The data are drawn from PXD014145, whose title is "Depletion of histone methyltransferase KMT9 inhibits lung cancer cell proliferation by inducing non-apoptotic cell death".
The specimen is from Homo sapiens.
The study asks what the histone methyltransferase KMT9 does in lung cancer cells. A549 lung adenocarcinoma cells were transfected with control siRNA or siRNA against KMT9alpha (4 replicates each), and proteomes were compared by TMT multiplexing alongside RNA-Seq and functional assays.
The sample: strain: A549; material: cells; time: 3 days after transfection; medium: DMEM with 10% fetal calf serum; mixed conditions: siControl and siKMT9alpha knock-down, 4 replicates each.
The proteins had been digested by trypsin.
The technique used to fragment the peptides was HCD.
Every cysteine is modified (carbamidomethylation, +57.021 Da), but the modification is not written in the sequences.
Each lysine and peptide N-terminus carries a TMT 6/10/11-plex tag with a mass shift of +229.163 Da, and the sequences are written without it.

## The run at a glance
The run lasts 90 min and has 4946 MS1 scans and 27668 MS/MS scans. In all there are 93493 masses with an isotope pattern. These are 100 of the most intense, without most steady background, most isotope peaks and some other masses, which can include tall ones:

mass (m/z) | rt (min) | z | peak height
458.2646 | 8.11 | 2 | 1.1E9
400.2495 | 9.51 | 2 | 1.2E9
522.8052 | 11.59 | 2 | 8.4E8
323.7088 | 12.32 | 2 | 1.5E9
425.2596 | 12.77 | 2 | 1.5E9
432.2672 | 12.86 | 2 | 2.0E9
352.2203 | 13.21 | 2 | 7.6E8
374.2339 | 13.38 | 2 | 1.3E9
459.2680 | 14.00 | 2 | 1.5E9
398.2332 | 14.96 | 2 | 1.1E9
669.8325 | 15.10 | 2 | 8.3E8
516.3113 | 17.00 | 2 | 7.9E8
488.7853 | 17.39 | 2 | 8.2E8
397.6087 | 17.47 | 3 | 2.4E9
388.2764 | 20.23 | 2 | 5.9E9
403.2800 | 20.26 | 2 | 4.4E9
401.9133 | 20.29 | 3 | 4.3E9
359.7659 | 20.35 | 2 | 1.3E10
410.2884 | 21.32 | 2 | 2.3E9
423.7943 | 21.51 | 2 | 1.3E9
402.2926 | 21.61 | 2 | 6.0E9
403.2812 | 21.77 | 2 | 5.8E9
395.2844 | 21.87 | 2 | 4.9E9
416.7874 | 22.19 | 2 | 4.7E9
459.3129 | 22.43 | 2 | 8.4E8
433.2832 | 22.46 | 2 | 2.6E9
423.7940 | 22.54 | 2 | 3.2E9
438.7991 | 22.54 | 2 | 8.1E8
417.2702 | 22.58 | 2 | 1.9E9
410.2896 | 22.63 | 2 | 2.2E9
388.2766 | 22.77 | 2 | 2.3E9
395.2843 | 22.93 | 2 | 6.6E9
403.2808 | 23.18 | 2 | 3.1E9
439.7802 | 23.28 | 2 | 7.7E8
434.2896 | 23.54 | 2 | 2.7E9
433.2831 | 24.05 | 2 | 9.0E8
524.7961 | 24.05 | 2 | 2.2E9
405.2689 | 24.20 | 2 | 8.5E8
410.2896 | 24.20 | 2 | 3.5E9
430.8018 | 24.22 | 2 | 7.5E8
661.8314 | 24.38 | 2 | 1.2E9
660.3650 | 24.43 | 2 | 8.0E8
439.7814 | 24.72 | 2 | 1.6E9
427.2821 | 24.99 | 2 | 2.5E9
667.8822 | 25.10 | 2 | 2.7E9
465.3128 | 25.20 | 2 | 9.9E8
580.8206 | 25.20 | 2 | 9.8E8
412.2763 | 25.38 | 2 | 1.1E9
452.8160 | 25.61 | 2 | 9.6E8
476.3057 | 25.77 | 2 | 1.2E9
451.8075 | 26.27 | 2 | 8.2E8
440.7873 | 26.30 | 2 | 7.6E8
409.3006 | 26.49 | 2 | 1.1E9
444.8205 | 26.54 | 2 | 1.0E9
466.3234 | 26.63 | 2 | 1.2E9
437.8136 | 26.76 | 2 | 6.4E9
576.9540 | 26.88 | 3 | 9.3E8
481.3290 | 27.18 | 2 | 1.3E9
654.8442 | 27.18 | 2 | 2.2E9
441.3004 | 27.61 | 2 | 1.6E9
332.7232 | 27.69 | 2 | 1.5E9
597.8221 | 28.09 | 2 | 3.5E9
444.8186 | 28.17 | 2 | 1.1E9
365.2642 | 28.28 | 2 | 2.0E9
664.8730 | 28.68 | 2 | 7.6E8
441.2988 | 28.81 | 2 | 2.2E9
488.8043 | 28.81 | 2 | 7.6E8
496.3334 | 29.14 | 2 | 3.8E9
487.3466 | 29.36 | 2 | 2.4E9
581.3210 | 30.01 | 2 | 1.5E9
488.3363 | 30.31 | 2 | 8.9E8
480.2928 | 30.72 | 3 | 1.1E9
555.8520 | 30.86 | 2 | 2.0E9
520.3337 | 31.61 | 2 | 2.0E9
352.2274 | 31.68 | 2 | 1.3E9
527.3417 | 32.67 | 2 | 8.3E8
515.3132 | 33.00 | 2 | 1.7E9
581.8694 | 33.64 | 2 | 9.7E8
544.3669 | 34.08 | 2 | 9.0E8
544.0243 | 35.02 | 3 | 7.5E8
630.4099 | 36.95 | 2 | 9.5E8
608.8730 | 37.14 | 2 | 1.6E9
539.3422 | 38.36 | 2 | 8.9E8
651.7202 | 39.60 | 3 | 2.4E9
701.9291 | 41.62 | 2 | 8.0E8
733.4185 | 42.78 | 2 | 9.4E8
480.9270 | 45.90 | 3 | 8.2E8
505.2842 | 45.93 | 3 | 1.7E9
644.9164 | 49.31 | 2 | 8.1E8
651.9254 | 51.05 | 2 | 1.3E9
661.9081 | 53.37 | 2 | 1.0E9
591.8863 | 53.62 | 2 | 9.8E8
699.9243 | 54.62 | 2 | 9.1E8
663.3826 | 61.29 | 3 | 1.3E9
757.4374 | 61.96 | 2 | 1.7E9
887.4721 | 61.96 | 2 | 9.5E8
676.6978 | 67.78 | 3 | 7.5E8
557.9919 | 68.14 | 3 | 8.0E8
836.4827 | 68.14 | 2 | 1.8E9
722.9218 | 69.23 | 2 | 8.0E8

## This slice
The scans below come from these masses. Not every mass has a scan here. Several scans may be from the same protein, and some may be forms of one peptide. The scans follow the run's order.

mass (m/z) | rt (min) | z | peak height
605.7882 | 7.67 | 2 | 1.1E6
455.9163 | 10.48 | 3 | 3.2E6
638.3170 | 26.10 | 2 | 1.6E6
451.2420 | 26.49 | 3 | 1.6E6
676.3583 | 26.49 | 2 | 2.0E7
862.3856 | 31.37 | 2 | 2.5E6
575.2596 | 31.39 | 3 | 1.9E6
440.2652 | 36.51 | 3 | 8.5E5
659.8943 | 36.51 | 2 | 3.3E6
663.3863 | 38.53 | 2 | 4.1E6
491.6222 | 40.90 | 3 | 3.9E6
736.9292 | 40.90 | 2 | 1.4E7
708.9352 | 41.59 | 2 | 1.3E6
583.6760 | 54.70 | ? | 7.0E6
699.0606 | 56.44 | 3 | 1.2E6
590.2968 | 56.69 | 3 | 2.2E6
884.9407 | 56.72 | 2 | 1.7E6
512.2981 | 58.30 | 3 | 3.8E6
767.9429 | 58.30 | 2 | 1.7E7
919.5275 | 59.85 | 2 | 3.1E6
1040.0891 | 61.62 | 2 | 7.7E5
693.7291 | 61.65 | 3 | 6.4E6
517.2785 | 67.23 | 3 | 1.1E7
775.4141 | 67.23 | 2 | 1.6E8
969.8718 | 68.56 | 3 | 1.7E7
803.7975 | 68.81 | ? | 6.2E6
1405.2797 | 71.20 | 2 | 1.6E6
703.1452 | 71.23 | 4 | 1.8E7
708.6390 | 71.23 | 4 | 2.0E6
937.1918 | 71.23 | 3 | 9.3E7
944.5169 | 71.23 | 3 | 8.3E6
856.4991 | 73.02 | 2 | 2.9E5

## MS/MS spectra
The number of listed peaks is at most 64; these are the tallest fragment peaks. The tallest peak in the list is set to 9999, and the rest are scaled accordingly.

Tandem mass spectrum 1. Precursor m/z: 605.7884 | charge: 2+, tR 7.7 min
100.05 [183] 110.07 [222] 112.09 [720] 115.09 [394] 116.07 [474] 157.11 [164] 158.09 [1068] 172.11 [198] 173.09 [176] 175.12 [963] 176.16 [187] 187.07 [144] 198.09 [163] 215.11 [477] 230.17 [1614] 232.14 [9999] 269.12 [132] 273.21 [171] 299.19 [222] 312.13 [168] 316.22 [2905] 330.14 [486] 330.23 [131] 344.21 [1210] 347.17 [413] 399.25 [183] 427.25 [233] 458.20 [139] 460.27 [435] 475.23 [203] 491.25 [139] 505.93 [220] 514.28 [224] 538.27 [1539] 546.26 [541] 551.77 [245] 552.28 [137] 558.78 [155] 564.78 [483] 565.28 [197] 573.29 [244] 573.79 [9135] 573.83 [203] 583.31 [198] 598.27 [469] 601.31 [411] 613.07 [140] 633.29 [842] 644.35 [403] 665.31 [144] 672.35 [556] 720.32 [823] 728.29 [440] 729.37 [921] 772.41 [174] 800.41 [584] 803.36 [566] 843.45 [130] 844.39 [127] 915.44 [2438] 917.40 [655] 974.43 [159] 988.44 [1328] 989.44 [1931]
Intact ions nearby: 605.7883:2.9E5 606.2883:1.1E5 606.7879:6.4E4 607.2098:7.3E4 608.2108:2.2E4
Sequence: NM(+15.99)SSAGADGR (prob. 0.99)
Identified fragments:
- 112.09: imm(R-NH3)
- 157.11: y1-H2O+
- 158.09: y1-NH3+
- 175.12: y1+
- 215.11: y2-NH3+
- 230.17: intact tag
- 232.14: y2+
- 316.22: a1+
- 330.14: y3-NH3+
- 344.21: b1+
- 347.17: y3+
- 427.25: b2-CH4SO+
- 458.20: y5-NH3+
- 475.23: y5+
- 491.25: b2+
- 514.28: b3-CH4SO+
- 546.26: y6+
- 573.79: precursor-CH4SO++
- 601.31: b4-CH4SO+
- 633.29: y7+
- 665.31: b4+
- 672.35: b5-CH4SO+
- 720.32: y8+
- 729.37: b6-CH4SO+
- 800.41: b7-CH4SO+
- 803.36: y9-CH4SO+
- 915.44: b8-CH4SO+

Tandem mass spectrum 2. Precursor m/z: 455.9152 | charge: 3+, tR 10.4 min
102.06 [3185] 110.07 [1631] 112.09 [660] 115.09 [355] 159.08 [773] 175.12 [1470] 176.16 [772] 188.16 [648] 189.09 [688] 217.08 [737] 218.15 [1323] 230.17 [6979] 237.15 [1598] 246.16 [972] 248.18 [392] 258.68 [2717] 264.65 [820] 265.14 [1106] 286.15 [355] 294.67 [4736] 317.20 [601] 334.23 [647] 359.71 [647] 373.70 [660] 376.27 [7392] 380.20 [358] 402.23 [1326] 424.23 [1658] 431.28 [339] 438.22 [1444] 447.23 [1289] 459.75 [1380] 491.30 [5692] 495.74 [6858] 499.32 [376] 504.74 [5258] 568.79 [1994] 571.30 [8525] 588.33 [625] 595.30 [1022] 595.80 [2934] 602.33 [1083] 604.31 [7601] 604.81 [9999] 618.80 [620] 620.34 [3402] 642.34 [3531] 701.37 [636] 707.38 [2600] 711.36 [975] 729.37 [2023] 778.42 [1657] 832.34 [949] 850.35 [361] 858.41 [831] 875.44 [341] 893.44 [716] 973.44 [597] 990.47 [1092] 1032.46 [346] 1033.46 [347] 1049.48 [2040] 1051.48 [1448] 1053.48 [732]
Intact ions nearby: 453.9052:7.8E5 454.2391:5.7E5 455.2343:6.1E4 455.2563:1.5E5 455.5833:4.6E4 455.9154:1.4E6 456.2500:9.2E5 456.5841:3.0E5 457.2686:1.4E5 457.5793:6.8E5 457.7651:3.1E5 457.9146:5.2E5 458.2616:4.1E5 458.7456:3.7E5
Sequence: SRDASEDK (prob. 0.99)
Identified fragments:
- 102.06: imm(E)
- 112.09: imm(R-NH3)
- 159.08: int AS
- 189.09: int SE-CO
- 217.08: int SE
- 230.17: intact tag
- 237.15: b2++
- 286.15: b3-NH3++
- 294.67: b3++
- 317.20: b1+
- 373.70: b5++
- 376.27: y1+
- 438.22: b6++
- 491.30: y2+
- 495.74: b7++
- 571.30: b3-NH3+
- 588.33: b3+
- 602.33: y3-H2O+
- 620.34: y3+
- 642.34: b4-NH3+
- 707.38: y4+
- 729.37: b5-NH3+
- 778.42: y5+
- 858.41: b6-NH3+
- 875.44: b6+
- 893.44: y6+
- 973.44: b7-NH3+
- 990.47: b7+

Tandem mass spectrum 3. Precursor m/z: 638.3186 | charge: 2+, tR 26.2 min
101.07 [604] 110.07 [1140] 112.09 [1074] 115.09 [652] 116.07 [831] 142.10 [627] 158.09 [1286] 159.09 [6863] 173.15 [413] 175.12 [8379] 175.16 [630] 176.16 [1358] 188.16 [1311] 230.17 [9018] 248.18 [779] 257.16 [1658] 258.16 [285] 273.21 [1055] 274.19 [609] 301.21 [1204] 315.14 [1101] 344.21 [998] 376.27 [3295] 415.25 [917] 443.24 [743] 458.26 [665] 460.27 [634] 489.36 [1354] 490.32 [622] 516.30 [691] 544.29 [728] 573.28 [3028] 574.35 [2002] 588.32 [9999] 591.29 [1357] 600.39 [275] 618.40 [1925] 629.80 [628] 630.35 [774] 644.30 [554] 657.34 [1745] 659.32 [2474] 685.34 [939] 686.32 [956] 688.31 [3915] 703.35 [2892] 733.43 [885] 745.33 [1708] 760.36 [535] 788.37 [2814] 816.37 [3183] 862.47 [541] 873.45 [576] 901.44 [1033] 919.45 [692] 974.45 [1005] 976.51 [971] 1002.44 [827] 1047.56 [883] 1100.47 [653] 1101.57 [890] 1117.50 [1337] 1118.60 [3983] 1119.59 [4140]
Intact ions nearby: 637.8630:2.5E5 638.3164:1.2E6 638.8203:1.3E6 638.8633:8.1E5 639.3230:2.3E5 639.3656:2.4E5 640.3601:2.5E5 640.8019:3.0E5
Sequence: NNDN(+0.98)GAWVR (prob. 0.99)
Identified fragments:
- 112.09: imm(R-NH3)
- 158.09: y1-NH3+
- 159.09: imm(W)
- 175.12: y1+
- 230.17: intact tag
- 257.16: y2-NH3+
- 274.19: y2+
- 315.14: int GAW
- 344.21: b1+
- 443.24: y3-NH3+
- 458.26: b2+
- 460.27: y3+
- 573.28: b3+
- 588.32: y5+
- 629.80: precursor-NH3++
- 686.32: y6-NH3+
- 688.31: b4+
- 703.35: y6+
- 745.33: b5+
- 816.37: b6+
- 974.45: a7+
- 1002.44: b7+

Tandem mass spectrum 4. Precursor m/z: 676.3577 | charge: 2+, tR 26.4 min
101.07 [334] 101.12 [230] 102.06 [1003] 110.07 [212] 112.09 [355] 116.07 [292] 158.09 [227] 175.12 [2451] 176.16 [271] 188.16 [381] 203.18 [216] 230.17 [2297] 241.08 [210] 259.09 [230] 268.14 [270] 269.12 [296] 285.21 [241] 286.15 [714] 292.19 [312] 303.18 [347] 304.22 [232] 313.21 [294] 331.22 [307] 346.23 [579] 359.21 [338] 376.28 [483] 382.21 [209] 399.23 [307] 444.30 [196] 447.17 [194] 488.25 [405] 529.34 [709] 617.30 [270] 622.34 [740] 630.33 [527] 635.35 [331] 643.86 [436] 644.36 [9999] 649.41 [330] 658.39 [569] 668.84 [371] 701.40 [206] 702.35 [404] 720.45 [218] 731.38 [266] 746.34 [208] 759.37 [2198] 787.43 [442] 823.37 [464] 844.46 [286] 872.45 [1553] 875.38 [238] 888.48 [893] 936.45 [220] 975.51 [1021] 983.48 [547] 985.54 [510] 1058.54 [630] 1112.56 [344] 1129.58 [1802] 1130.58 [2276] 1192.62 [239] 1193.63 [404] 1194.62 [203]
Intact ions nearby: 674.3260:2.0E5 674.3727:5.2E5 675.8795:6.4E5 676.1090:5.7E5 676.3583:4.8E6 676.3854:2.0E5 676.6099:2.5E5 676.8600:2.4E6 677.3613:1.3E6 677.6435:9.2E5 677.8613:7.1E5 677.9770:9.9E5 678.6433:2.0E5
Sequence: M(+15.99)STEEIIQR (prob. 0.99)
Identified fragments:
- 101.07: imm(Q)
- 102.06: imm(E)
- 112.09: imm(R-NH3)
- 158.09: y1-NH3+
- 175.12: y1+
- 230.17: intact tag
- 286.15: y2-NH3+
- 303.18: y2+
- 399.23: y3-NH3+
- 488.25: y8++
- 529.34: y4+
- 630.33: b4-CH4SO+
- 644.36: precursor-CH4SO++
- 658.39: y5+
- 759.37: b5-CH4SO+
- 787.43: y6+
- 823.37: b5+
- 872.45: b6-CH4SO+
- 888.48: y7+
- 936.45: b6+
- 975.51: y8+
- 985.54: b7-CH4SO+

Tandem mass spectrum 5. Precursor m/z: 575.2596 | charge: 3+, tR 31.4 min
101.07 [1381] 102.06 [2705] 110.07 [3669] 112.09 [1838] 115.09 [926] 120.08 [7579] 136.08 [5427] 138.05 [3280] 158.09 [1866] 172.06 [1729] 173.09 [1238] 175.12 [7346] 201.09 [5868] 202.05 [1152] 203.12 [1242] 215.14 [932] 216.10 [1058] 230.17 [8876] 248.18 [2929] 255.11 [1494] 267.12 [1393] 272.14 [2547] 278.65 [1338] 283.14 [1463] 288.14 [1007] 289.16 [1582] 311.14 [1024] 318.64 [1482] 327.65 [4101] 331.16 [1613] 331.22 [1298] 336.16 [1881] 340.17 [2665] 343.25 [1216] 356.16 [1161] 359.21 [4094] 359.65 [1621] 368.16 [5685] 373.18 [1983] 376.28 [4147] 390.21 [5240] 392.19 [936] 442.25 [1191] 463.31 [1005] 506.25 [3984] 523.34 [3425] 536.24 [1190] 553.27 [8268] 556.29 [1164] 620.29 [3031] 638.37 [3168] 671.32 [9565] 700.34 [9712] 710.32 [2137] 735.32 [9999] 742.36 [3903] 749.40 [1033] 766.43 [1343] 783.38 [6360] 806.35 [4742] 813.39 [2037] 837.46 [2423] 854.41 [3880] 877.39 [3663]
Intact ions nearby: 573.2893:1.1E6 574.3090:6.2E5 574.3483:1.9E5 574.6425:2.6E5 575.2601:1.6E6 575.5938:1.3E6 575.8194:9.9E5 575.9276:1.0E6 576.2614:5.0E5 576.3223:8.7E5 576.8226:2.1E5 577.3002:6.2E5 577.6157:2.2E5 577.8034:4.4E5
Sequence: EM(+15.99)NDAAM(+15.99)FYTNR (prob. 0.99)
Identified fragments:
- 102.06: imm(E)
- 112.09: imm(R-NH3)
- 120.08: imm(F)
- 136.08: imm(Y)
- 158.09: y1-NH3+
- 175.12: y1+
- 216.10: int TN
- 230.17: intact tag
- 272.14: y2-NH3+
- 283.14: int FY-CO
- 289.16: y2+
- 311.14: int FY
- 331.22: a1+
- 359.21: b1+
- 373.18: y3-NH3+
- 390.21: y3+
- 442.25: b2-CH4SO+
- 506.25: b2+
- 536.24: y4-NH3+
- 553.27: y4+
- 556.29: b3-CH4SO+
- 620.29: b3+
- 671.32: b4-CH4SO+
- 700.34: y5+
- 735.32: b4+
- 742.36: b5-CH4SO+
- 783.38: y6-CH4SO+
- 806.35: b5+
- 813.39: b6-CH4SO+
- 854.41: y7-CH4SO+
- 877.39: b6+

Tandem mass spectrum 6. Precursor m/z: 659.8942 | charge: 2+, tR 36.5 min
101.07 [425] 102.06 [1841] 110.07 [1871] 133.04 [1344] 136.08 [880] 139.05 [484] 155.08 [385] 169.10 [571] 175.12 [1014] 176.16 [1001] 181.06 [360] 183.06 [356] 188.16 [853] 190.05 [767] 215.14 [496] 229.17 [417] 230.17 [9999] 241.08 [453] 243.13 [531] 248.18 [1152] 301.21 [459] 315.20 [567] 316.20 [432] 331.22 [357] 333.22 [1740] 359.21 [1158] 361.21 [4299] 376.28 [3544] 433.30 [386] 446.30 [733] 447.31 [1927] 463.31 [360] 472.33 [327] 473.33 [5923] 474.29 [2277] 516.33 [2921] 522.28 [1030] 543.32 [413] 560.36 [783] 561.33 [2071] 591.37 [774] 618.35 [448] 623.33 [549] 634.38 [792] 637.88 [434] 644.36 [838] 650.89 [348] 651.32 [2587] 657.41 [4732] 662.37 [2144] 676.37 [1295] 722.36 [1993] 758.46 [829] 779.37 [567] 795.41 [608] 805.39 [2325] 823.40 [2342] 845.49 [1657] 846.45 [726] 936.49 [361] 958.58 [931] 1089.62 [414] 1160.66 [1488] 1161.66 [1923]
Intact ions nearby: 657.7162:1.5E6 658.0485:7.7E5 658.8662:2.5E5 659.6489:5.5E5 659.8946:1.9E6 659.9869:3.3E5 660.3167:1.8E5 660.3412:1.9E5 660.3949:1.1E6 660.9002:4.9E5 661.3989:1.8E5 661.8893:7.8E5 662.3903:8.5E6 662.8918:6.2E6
Sequence: MISTPSPK (prob. 0.99)
Identified fragments:
- 230.17: intact tag
- 333.22: a1+
- 361.21: b1+
- 376.28: y1+
- 446.30: a2+
- 473.33: y2+
- 474.29: b2+
- 543.32: b3-H2O+
- 560.36: y3+
- 561.33: b3+
- 634.38: a4+
- 644.36: b4-H2O+
- 650.89: precursor-H2O++
- 657.41: y4+
- 662.37: b4+
- 758.46: y5+
- 845.49: y6+
- 846.45: b6+
- 958.58: y7+

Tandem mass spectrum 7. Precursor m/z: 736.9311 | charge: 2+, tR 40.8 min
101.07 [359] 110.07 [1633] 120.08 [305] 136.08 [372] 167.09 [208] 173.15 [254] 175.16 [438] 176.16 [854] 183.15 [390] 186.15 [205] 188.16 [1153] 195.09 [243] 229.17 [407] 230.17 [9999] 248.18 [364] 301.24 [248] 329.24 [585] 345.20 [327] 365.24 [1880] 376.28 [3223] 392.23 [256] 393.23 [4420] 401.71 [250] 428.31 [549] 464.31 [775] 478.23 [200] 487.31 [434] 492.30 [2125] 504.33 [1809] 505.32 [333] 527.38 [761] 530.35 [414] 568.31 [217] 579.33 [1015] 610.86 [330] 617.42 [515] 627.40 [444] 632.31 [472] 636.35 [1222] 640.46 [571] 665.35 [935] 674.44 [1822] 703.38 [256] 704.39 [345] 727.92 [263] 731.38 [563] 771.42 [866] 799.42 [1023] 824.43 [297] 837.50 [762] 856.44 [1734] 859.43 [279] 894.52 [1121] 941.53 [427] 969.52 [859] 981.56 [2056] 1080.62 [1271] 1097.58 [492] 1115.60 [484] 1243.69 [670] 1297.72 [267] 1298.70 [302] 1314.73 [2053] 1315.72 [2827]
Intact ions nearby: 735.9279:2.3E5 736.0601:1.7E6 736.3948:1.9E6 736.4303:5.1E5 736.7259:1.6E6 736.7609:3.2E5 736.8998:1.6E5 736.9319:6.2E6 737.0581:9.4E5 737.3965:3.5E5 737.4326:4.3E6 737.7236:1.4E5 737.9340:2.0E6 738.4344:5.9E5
Sequence: YVSGYGLQK (prob. 0.99)
Identified fragments:
- 101.07: imm(Q)
- 136.08: imm(Y)
- 230.17: intact tag
- 365.24: a1+
- 376.28: y1+
- 393.23: b1+
- 464.31: a2+
- 487.31: y2-NH3+
- 492.30: b2+
- 504.33: y2+
- 579.33: b3+
- 617.42: y3+
- 636.35: b4+
- 674.44: y4+
- 727.92: precursor-H2O++
- 771.42: a5+
- 799.42: b5+
- 837.50: y5+
- 856.44: b6+
- 894.52: y6+
- 941.53: a7+
- 969.52: b7+
- 981.56: y7+
- 1080.62: y8+
- 1097.58: b8+
Probable second peptide in the scan: VVVLM(+15.99)GSTSDLGHCEK (3+, m/z 736.06): b2+ 428.31, y2+ 505.32, b3+ 527.38, b4+ 640.46, y3+ 665.35, y5+ 859.43

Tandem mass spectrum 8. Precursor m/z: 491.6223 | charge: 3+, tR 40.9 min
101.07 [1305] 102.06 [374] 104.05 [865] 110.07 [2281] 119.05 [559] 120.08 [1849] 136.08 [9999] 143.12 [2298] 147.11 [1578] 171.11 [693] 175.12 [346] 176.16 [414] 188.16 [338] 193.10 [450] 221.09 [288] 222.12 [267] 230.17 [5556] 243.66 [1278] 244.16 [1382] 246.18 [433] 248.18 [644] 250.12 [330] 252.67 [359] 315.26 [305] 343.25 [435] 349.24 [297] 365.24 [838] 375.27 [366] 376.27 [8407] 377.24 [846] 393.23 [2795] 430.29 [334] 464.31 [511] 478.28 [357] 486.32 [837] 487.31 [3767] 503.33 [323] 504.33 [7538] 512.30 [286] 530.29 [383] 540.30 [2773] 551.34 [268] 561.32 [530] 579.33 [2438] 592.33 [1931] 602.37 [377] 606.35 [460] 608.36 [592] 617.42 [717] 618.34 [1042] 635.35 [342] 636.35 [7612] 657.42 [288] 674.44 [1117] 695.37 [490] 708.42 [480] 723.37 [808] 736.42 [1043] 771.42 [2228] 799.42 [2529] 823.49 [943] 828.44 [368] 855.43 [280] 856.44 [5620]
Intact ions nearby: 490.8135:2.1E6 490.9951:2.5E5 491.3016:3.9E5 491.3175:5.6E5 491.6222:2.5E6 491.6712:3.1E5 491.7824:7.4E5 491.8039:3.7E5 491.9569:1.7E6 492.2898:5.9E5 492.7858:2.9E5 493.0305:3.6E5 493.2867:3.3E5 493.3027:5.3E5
Same neutral mass as scan 7, at another charge and at about the same time. The peaks in common include that scan's b3+, b4+, b5+, b6+, y1+, y2+, y3+ and y4+.
Sequence: YVSGYGLQK (prob. 0.99)
Identified fragments:
- 101.07: imm(Q)
- 136.08: imm(Y)
- 143.12: int GL-CO
- 171.11: int GL
- 193.10: int GY-CO
- 221.09: int GY
- 230.17: intact tag
- 244.16: y2-NH3++
- 252.67: y2++
- 365.24: a1+
- 376.27: y1+
- 393.23: b1+
- 464.31: a2+
- 486.32: y2-H2O+
- 487.31: y2-NH3+
- 504.33: y2+
- 551.34: a3+
- 561.32: b3-H2O+
- 579.33: b3+
- 608.36: a4+
- 617.42: y3+
- 618.34: b4-H2O+
- 636.35: b4+
- 674.44: y4+
- 771.42: a5+
- 799.42: b5+
- 828.44: a6+
- 856.44: b6+

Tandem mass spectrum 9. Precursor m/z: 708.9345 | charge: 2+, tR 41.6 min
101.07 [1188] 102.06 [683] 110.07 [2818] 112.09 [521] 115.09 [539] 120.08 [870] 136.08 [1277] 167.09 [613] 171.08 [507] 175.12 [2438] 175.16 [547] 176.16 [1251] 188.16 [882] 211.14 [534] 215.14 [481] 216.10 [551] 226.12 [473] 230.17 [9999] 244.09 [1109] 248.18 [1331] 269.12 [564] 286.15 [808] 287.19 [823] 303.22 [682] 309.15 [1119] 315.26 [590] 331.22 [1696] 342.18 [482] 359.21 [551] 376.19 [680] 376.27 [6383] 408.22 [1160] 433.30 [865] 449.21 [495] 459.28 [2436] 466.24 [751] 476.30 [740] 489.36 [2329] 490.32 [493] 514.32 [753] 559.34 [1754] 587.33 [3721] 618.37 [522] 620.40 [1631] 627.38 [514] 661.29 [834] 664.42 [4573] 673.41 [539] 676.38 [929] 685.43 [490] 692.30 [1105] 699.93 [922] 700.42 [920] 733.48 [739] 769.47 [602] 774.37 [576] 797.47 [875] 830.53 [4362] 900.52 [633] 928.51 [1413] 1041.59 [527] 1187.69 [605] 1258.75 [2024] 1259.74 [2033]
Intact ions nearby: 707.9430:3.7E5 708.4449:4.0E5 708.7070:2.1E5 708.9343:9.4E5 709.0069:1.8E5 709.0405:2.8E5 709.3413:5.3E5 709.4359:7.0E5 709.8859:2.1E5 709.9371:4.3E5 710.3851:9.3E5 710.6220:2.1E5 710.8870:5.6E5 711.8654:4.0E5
Sequence: TQQPLMLK (prob. 0.99)
Identified fragments:
- 101.07: imm(Q)
- 230.17: intact tag
- 303.22: a1+
- 331.22: b1+
- 342.18: int PLM
- 376.27: y1+
- 459.28: b2+
- 489.36: y2+
- 559.34: a3+
- 587.33: b3+
- 620.40: y3+
- 699.93: precursor-H2O++
- 700.42: precursor-NH3++
- 733.48: y4+
- 769.47: a5+
- 797.47: b5+
- 830.53: y5+
- 900.52: a6+
- 928.51: b6+
- 1041.59: b7+

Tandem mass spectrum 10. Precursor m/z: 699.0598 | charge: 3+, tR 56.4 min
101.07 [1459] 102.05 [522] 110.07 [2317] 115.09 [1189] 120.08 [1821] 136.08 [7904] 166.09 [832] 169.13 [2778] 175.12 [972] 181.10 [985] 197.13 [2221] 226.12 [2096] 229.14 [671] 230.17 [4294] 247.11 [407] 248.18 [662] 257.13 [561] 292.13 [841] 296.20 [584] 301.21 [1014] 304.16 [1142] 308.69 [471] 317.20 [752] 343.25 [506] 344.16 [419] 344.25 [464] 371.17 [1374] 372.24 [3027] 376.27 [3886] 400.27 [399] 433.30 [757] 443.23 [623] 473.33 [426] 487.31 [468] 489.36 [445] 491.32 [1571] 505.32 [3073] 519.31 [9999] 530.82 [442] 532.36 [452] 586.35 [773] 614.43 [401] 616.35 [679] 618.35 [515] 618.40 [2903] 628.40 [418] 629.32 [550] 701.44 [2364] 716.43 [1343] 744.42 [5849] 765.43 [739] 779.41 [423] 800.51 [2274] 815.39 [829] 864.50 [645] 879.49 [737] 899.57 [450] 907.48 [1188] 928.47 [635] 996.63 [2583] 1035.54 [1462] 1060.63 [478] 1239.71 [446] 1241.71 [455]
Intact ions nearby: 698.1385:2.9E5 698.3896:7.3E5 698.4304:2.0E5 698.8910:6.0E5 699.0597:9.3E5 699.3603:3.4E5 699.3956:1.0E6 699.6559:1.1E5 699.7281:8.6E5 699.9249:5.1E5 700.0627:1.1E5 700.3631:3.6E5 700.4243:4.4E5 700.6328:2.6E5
Sequence: AAFPQYQPVVM(+15.99)LEK (prob. 0.99)
Identified fragments:
- 101.07: imm(Q)
- 102.05: imm(E)
- 120.08: imm(F)
- 136.08: imm(Y)
- 169.13: int PV-CO
- 197.13: int PV
- 226.12: int PQ
- 230.17: intact tag
- 247.11: int VM(+15.99)
- 292.13: int QY
- 296.20: int PVV
- 301.21: b1+
- 344.25: a2+
- 372.24: b2+
- 376.27: y1+
- 443.23: int PVVM(+15.99)
- 487.31: y2-H2O+
- 491.32: a3+
- 505.32: y2+
- 519.31: b3+
- 530.82: y7++
- 618.40: y3+
- 701.44: y4-CH4SO+
- 716.43: a5+
- 744.42: b5+
- 765.43: y4+
- 800.51: y5-CH4SO+
- 864.50: y5+
- 879.49: a6+
- 899.57: y6-CH4SO+
- 907.48: b6+
- 996.63: y7-CH4SO+
- 1035.54: b7+
- 1060.63: y7+

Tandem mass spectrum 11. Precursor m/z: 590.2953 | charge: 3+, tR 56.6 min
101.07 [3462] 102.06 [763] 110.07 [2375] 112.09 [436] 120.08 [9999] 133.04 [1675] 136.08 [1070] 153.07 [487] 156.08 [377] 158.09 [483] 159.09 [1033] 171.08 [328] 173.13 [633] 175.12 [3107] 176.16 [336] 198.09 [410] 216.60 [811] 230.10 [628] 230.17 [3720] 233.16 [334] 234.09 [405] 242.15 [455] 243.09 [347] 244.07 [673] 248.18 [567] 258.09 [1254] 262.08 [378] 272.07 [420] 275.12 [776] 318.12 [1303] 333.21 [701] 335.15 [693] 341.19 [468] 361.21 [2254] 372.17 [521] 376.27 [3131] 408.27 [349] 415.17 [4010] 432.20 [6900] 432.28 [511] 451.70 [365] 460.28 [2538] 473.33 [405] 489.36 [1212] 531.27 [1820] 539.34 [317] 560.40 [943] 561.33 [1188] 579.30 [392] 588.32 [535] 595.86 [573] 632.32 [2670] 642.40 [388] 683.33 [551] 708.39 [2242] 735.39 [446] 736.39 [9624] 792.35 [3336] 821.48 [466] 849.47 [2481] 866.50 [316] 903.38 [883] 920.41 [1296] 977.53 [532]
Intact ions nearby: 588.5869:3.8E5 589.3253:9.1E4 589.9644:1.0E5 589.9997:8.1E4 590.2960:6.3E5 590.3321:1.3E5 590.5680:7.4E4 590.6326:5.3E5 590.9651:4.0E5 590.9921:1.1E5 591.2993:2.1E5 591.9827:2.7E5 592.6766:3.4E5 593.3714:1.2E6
Sequence: MVEFLQCTVPCR (prob. 0.99)
Identified fragments:
- 101.07: imm(Q)
- 102.06: imm(E)
- 112.09: imm(R-NH3)
- 120.08: imm(F)
- 133.04: imm(C(cam))
- 158.09: y1-NH3+
- 175.12: y1+
- 216.60: y3++
- 230.10: int PC-CO
- 230.17: intact tag
- 234.09: int CT-CO
- 242.15: int LQ
- 244.07: int CT-H2O
- 258.09: int PC
- 262.08: int CT
- 318.12: y2-NH3+
- 333.21: a1+
- 335.15: y2+
- 361.21: b1+
- 415.17: y3-NH3+
- 432.20: y3+
- 432.28: a2+
- 451.70: y7-H2O++
- 460.28: b2+
- 531.27: y4+
- 561.33: a3+
- 632.32: y5+
- 708.39: a4+
- 736.39: b4+
- 792.35: y6+
- 821.48: a5+
- 849.47: b5+
- 903.38: y7-NH3+
- 920.41: y7+
- 977.53: b6+

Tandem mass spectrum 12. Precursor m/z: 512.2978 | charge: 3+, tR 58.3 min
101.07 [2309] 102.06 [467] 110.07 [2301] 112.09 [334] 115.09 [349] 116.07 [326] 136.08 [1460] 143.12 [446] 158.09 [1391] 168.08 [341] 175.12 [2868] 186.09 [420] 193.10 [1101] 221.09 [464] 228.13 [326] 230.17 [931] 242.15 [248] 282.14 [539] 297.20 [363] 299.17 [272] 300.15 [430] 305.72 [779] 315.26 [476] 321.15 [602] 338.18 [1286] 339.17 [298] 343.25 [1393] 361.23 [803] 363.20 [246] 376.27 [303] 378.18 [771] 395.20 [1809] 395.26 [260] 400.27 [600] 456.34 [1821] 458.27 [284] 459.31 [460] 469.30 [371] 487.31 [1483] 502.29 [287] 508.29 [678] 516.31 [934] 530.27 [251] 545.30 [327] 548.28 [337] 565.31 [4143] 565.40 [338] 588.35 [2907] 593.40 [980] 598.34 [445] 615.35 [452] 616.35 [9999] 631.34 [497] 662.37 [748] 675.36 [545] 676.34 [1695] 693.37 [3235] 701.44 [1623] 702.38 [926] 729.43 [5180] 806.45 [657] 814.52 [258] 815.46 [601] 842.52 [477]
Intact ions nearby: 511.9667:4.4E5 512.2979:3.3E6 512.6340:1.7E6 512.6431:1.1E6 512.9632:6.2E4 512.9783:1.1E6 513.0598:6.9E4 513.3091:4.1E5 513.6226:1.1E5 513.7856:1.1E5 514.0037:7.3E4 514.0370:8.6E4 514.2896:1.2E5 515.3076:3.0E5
Sequence: LGSELIQGLGYR (prob. 0.99)
Identified fragments:
- 101.07: imm(Q)
- 102.06: imm(E)
- 112.09: imm(R-NH3)
- 136.08: imm(Y)
- 158.09: y1-NH3+
- 175.12: y1+
- 186.09: int QG
- 193.10: int GY-CO
- 221.09: int GY
- 228.13: int GLG
- 230.17: intact tag
- 242.15: int IQ
- 299.17: int IQG
- 315.26: a1+
- 321.15: y2-NH3+
- 338.18: y2+
- 343.25: b1+
- 378.18: y3-NH3+
- 395.20: y3+
- 400.27: b2+
- 459.31: a3+
- 469.30: b3-H2O+
- 487.31: b3+
- 508.29: y4+
- 548.28: y5-NH3+
- 565.31: y5+
- 588.35: a4+
- 598.34: b4-H2O+
- 616.35: b4+
- 676.34: y6-NH3+
- 693.37: y6+
- 701.44: a5+
- 729.43: b5+
- 806.45: y7+
- 814.52: a6+
- 842.52: b6+
Probable second peptide in the scan: LLHQLADLVER (3+, m/z 512.64): b2+ 456.34, y4+ 516.31, b3+ 593.40, y5+ 631.34, y6+ 702.38, y7+ 815.46

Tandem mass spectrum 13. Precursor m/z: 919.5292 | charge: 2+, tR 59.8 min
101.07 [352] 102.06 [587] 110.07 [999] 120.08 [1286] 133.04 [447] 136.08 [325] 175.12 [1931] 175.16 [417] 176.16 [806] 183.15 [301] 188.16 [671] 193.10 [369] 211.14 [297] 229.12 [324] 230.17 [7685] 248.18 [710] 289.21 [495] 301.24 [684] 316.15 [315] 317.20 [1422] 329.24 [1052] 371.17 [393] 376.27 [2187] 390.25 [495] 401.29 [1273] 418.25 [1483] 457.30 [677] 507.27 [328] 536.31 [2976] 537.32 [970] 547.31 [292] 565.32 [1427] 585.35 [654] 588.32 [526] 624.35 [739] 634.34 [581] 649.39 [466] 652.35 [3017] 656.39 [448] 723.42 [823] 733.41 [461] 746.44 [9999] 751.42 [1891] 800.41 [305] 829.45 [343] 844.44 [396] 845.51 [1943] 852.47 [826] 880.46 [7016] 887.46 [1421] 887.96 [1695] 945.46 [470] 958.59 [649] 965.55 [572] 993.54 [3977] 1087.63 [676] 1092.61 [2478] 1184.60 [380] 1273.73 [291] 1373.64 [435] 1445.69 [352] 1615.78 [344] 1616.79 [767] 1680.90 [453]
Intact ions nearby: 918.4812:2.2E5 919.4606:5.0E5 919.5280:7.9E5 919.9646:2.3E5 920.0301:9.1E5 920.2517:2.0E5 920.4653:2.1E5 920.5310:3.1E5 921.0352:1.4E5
Sequence: STFSVEIVPICK (prob. 0.99)
Identified fragments:
- 102.06: imm(E)
- 120.08: imm(F)
- 133.04: imm(C(cam))
- 183.15: int PI-CO
- 211.14: int PI
- 229.12: int VE
- 230.17: intact tag
- 289.21: a1+
- 316.15: int SVE
- 317.20: b1+
- 371.17: int PIC
- 376.27: y1+
- 390.25: a2+
- 418.25: b2+
- 536.31: y2+
- 537.32: a3+
- 547.31: b3-H2O+
- 565.32: b3+
- 624.35: a4+
- 634.34: b4-H2O+
- 649.39: y3+
- 652.35: b4+
- 723.42: a5+
- 733.41: b5-H2O+
- 746.44: y4+
- 751.42: b5+
- 845.51: y5+
- 852.47: a6+
- 880.46: b6+
- 958.59: y6+
- 965.55: a7+
- 993.54: b7+
- 1087.63: y7+
- 1092.61: b8+
- 1273.73: y9+

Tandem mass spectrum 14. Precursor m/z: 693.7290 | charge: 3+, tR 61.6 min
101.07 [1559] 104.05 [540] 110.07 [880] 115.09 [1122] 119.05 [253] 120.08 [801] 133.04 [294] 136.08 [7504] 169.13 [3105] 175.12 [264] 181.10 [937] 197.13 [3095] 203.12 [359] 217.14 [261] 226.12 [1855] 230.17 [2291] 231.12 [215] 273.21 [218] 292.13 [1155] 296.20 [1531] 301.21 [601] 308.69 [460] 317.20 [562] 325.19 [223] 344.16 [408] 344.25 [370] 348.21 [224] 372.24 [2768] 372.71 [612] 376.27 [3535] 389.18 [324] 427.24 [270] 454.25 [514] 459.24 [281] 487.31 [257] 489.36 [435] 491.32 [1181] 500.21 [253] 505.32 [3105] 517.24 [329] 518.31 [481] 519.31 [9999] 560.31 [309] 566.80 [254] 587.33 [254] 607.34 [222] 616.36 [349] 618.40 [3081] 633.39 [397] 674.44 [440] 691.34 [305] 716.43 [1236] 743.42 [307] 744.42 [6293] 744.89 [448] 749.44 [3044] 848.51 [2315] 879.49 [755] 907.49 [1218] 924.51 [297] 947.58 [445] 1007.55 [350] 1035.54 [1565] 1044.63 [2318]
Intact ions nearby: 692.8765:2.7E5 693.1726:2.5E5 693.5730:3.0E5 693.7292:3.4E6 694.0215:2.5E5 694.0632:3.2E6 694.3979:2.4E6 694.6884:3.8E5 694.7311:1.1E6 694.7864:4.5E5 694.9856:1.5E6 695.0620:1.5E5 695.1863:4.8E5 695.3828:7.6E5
Against scan 10, this peptide measures about 15.99 Da lighter. Shared peaks include scan 10's b2+, b3+, b5+, b6+, b7+, y1+, y2+ and y3+. Moved by the same mass: scan 10's y4+ to 749.44, y5+ to 848.51, y7+ to 1044.63.
Sequence: AAFPQYQPVVMLEK (prob. 0.99)
Identified fragments:
- 101.07: imm(Q)
- 104.05: imm(M)
- 120.08: imm(F)
- 136.08: imm(Y)
- 169.13: int PV-CO
- 197.13: int PV
- 203.12: int VM-CO
- 226.12: int PQ
- 230.17: intact tag
- 231.12: int VM
- 273.21: a1+
- 292.13: int QY
- 296.20: int PVV
- 301.21: b1+
- 325.19: int QPV
- 344.25: a2+
- 372.24: b2+
- 376.27: y1+
- 389.18: int PQY
- 427.24: int PVVM
- 487.31: y2-H2O+
- 491.32: a3+
- 505.32: y2+
- 517.24: int PQYQ
- 519.31: b3+
- 616.36: b4+
- 618.40: y3+
- 716.43: a5+
- 744.42: b5+
- 749.44: y4+
- 848.51: y5+
- 879.49: a6+
- 907.49: b6+
- 947.58: y6+
- 1007.55: a7+
- 1035.54: b7+
- 1044.63: y7+

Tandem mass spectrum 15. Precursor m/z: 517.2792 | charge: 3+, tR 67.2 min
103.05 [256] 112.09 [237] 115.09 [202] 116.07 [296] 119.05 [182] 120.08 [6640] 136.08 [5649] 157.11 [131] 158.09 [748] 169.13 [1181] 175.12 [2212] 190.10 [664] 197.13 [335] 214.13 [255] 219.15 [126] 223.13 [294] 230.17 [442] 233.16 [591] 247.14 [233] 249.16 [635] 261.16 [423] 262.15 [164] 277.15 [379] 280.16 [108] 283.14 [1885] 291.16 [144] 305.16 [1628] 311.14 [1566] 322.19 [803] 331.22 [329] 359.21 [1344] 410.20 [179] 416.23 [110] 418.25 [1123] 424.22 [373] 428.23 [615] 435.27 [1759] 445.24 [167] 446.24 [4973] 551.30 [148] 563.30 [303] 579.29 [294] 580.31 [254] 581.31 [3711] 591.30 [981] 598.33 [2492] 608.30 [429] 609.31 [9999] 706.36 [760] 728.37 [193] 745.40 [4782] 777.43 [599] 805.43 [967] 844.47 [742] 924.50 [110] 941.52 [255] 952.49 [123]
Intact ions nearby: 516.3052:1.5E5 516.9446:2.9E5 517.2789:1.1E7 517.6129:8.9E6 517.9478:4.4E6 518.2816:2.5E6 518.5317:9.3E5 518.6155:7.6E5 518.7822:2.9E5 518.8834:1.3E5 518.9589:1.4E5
Sequence: ESYPVFYLFR (prob. 0.99)
Identified fragments:
- 112.09: imm(R-NH3)
- 120.08: imm(F)
- 136.08: imm(Y)
- 157.11: y1-H2O+
- 158.09: y1-NH3+
- 169.13: int PV-CO
- 175.12: y1+
- 197.13: int PV
- 219.15: int VF-CO
- 230.17: intact tag
- 233.16: int LF-CO
- 247.14: int VF
- 249.16: int YL-CO
- 261.16: int LF
- 277.15: int YL
- 283.14: int FY-CO
- 291.16: y4-NH3++
- 305.16: y2-NH3+
- 311.14: int FY
- 322.19: y2+
- 331.22: a1+
- 359.21: b1+
- 410.20: int VFY
- 418.25: a2+
- 424.22: int FYL
- 428.23: b2-H2O+
- 435.27: y3+
- 446.24: b2+
- 581.31: a3+
- 591.30: b3-H2O+
- 598.33: y4+
- 609.31: b3+
- 706.36: b4+
- 728.37: y5-NH3+
- 745.40: y5+
- 777.43: a5+
- 805.43: b5+
- 844.47: y6+
- 924.50: y7-NH3+
- 941.52: y7+
- 952.49: b6+

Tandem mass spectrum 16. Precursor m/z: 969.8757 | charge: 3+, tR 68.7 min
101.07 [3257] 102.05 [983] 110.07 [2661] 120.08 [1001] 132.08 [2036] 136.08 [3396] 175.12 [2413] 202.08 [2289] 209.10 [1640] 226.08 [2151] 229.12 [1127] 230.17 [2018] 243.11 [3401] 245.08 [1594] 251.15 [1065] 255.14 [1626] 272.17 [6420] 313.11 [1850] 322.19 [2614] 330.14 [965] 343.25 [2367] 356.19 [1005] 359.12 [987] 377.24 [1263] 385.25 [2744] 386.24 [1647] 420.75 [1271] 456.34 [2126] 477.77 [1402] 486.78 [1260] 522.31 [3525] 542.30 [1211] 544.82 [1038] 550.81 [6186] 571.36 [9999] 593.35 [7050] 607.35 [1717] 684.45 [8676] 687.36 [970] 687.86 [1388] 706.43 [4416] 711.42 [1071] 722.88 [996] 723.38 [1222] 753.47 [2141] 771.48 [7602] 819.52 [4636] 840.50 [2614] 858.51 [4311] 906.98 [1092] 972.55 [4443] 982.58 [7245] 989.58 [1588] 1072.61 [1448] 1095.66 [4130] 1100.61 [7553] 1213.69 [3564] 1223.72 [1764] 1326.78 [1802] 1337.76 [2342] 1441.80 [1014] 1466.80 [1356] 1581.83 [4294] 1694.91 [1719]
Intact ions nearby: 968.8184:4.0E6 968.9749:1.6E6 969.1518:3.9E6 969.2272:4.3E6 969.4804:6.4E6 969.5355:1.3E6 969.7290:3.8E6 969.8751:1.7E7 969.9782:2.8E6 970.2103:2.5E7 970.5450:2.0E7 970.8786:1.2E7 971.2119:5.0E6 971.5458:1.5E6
Sequence: LLDLSSNQLIDENQLYLIAHLPR (prob. 0.99)
Identified fragments:
- 101.07: imm(Q)
- 102.05: imm(E)
- 110.07: imm(H)
- 136.08: imm(Y)
- 175.12: y1+
- 202.08: int SN
- 209.10: int AH
- 229.12: int LD
- 230.17: intact tag
- 243.11: int NQ
- 245.08: int DE
- 251.15: int HL
- 255.14: y2-NH3+
- 272.17: y2+
- 322.19: int IAH
- 330.14: int SNQ
- 343.25: b1+
- 356.19: int NQL
- 359.12: int DEN
- 385.25: y3+
- 456.34: b2+
- 522.31: y4+
- 571.36: b3+
- 593.35: y5+
- 684.45: b4+
- 706.43: y6+
- 753.47: b5-H2O+
- 771.48: b5+
- 819.52: y7+
- 840.50: b6-H2O+
- 858.51: b6+
- 972.55: b7+
- 982.58: y8+
- 1072.61: a8+
- 1095.66: y9+
- 1100.61: b8+
- 1213.69: b9+
- 1223.72: y10+
- 1326.78: b10+
- 1337.76: y11+
- 1441.80: b11+
- 1466.80: y12+
- 1581.83: y13+
- 1694.91: y14+

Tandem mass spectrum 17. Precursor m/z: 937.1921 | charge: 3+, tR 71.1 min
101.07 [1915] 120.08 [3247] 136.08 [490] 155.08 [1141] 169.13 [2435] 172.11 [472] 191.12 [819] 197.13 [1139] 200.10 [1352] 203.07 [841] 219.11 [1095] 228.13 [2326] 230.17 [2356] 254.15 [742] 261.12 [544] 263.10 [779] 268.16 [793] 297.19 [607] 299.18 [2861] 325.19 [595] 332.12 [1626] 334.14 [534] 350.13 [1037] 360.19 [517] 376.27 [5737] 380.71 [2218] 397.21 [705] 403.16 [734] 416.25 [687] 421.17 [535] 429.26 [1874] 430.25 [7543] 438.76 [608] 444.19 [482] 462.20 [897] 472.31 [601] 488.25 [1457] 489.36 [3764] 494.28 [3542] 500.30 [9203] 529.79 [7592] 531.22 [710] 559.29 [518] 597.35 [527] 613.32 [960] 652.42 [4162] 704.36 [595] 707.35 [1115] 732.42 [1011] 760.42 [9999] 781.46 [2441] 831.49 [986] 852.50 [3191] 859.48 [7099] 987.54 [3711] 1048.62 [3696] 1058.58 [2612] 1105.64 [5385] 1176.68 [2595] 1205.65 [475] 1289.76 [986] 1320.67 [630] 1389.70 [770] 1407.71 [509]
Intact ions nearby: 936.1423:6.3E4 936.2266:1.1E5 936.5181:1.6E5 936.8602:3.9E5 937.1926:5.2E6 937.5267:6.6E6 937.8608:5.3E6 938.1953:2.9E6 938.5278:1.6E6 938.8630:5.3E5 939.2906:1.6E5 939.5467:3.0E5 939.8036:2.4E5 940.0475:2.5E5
Sequence: AGAAPYVQAFDSLLAGPVAEYLK (prob. 0.99)
Identified fragments:
- 101.07: imm(Q)
- 120.08: imm(F)
- 136.08: imm(Y)
- 155.08: int GP
- 169.13: int PV-CO
- 172.11: int QA-CO
- 191.12: int AF-CO
- 197.13: int PV
- 200.10: int QA
- 203.07: int DS
- 219.11: int AF
- 228.13: int VQ
- 230.17: intact tag
- 254.15: int GPV
- 261.12: int PY
- 263.10: int FD
- 268.16: int PVA
- 325.19: int AGPV
- 332.12: int FDS-H2O
- 334.14: int AFD
- 350.13: int FDS
- 360.19: int PYV
- 376.27: y1+
- 397.21: int PVAE
- 421.17: int AFDS
- 429.26: b3+
- 462.20: int QAFD
- 472.31: a4+
- 488.25: int PYVQ
- 489.36: y2+
- 500.30: b4+
- 559.29: int PYVQA
- 597.35: b5+
- 652.42: y3+
- 732.42: a6+
- 760.42: b6+
- 781.46: y4+
- 831.49: a7+
- 852.50: y5+
- 859.48: b7+
- 987.54: b8+
- 1048.62: y7+
- 1058.58: b9+
- 1105.64: y8+
- 1176.68: y9+
- 1205.65: b10+
- 1289.76: y10+
- 1320.67: b11+
- 1389.70: b12-H2O+
- 1407.71: b12+

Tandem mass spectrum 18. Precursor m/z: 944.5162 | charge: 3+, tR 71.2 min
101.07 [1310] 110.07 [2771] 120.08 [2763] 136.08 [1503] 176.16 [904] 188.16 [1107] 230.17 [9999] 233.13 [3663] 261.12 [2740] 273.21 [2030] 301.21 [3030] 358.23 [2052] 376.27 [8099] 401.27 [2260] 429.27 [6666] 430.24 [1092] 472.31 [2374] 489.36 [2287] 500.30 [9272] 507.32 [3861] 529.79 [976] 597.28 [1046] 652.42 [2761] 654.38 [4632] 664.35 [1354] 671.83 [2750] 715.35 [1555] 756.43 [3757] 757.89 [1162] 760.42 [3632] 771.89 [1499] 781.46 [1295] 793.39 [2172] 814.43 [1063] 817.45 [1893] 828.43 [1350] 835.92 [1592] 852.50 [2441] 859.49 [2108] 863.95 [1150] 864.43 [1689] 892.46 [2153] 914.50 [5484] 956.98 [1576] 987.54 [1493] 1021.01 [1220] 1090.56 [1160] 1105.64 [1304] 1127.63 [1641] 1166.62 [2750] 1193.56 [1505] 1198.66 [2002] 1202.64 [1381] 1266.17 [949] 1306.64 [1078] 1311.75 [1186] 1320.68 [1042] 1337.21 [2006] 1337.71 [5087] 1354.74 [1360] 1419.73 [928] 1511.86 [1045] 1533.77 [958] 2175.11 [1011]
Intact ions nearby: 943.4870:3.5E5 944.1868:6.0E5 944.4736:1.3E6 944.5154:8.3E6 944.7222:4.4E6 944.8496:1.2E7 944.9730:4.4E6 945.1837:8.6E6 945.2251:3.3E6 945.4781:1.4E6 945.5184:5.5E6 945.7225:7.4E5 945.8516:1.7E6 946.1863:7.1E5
Sequence: no peptide assigned

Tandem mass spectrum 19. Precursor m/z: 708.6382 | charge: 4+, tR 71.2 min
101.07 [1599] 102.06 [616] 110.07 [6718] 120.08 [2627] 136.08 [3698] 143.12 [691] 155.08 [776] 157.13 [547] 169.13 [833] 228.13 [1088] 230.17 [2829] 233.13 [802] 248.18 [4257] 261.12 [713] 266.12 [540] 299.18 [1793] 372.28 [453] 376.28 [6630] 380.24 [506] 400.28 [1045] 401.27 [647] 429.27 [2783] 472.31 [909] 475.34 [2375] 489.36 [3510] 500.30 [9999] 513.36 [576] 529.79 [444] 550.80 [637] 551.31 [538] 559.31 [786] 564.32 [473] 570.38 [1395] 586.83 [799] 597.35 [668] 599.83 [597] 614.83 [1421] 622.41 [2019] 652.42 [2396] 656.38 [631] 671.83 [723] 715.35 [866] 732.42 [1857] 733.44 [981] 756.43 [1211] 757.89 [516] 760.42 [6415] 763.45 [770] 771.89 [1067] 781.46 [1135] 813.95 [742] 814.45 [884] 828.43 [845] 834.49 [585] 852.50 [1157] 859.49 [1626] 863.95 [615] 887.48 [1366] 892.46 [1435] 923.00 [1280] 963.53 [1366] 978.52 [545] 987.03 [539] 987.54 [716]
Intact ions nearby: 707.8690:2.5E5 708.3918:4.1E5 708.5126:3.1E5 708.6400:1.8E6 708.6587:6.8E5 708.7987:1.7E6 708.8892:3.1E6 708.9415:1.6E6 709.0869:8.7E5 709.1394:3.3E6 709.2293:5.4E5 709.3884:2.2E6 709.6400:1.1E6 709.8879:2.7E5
Sequence: no reliable match

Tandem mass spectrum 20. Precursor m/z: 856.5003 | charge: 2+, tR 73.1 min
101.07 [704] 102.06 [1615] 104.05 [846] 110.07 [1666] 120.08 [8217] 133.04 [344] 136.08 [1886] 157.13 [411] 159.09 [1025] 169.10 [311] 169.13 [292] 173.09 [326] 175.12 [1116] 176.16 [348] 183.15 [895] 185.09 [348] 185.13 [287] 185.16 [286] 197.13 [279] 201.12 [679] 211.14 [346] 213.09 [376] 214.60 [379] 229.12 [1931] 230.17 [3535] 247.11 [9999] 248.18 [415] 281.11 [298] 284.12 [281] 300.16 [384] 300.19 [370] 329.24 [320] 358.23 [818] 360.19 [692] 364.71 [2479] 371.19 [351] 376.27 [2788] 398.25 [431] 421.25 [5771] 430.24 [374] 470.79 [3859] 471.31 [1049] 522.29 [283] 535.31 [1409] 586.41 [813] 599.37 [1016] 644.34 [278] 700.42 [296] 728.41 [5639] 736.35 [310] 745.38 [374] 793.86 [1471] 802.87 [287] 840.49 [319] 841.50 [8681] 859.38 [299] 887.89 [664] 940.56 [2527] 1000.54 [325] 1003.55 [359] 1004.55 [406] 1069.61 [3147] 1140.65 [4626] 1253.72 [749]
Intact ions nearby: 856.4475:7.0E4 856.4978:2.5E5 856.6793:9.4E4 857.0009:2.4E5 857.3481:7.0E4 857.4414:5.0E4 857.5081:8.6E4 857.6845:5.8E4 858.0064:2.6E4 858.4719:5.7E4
Sequence: QIQELVEAIVLPM (prob. 0.99)
Identified fragments:
- 101.07: imm(Q)
- 102.06: imm(E)
- 104.05: imm(M)
- 157.13: int AI-CO
- 183.15: int LP-CO
- 185.13: int AI
- 201.12: int VE-CO
- 211.14: int LP
- 229.12: int VE
- 230.17: intact tag
- 247.11: y2+
- 300.16: int VEA
- 358.23: b1+
- 360.19: y3+
- 371.19: int IQE
- 471.31: b2+
- 599.37: b3+
- 700.42: a4+
- 728.41: b4+
- 841.50: b5+
- 940.56: b6+
- 1069.61: b7+
- 1140.65: b8+
- 1253.72: b9+

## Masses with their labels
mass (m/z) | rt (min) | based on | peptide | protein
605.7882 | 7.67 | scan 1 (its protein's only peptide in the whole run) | NM(+15.99)SSAGADGR | PKP2 (rests on one peptide)
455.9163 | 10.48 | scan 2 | SRDASEDK | NCBP3
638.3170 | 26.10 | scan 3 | NNDN(+0.98)GAWVR | CEMIP2
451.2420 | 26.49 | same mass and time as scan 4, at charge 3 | M(+15.99)STEEIIQR | PSMC3
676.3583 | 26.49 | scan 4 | M(+15.99)STEEIIQR | PSMC3
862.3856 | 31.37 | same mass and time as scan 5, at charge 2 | EM(+15.99)NDAAM(+15.99)FYTNR | CAP1
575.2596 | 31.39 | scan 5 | EM(+15.99)NDAAM(+15.99)FYTNR | CAP1
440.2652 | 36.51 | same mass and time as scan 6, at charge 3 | MISTPSPK | NCBP3
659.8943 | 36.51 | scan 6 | MISTPSPK | NCBP3
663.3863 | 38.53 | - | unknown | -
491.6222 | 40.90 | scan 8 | YVSGYGLQK | PIGT
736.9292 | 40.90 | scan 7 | YVSGYGLQK | PIGT
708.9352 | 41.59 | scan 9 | TQQPLMLK | TBCE
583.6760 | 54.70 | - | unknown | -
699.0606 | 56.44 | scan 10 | AAFPQYQPVVM(+15.99)LEK | CEMIP2
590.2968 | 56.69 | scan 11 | MVEFLQCTVPCR | NMD3
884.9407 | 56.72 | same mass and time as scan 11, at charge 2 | MVEFLQCTVPCR | NMD3
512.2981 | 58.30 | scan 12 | LGSELIQGLGYR | CEMIP2
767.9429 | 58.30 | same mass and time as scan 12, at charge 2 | LGSELIQGLGYR | CEMIP2
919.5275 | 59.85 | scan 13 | STFSVEIVPICK | NMD3
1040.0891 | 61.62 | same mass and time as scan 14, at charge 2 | AAFPQYQPVVMLEK | CEMIP2
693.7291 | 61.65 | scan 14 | AAFPQYQPVVMLEK | CEMIP2
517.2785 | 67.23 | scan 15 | ESYPVFYLFR | ERP29
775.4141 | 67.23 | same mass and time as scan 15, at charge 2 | ESYPVFYLFR | ERP29
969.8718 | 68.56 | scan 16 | LLDLSSNQLIDENQLYLIAHLPR | TBCE
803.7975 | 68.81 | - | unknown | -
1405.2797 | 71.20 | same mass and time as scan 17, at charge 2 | AGAAPYVQAFDSLLAGPVAEYLK | CAP1
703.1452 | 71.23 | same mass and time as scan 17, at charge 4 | AGAAPYVQAFDSLLAGPVAEYLK | CAP1
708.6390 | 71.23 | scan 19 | unknown | -
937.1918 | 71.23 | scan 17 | AGAAPYVQAFDSLLAGPVAEYLK | CAP1
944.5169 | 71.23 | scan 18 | unknown | -
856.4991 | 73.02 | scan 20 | QIQELVEAIVLPM | PSMC3

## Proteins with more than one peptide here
- Scans 2 and 6: 2 peptides of Nuclear cap-binding protein subunit 3 (NCBP3, Q53F19). These scans cover residues 189-196 and 410-417 of its 620 residues.
- Scans 3, 10, 12 and 14: 3 peptides of Cell surface hyaluronidase CEMIP2 (CEMIP2, Q9UHN6). These scans cover residues 334-345, 782-790 and 1029-1042 of its 1383 residues.
- Scans 4 and 20: 2 peptides of 26S proteasome regulatory subunit 6A (PSMC3, P17980). These scans cover residues 36-44 and 194-206 of its 439 residues.
- Scans 5 and 17: 2 peptides of Adenylyl cyclase-associated protein 1 (CAP1, Q01518). These scans cover residues 38-60 and 156-167 of its 475 residues.
- Scans 9 and 16: 2 peptides of Tubulin-specific chaperone E (TBCE, Q15813). These scans cover residues 256-278 and 435-442 of its 527 residues.
- Scans 11 and 13: 2 peptides of 60S ribosomal export protein NMD3 (NMD3, Q96D46). These scans cover residues 208-219 and 240-251 of its 503 residues.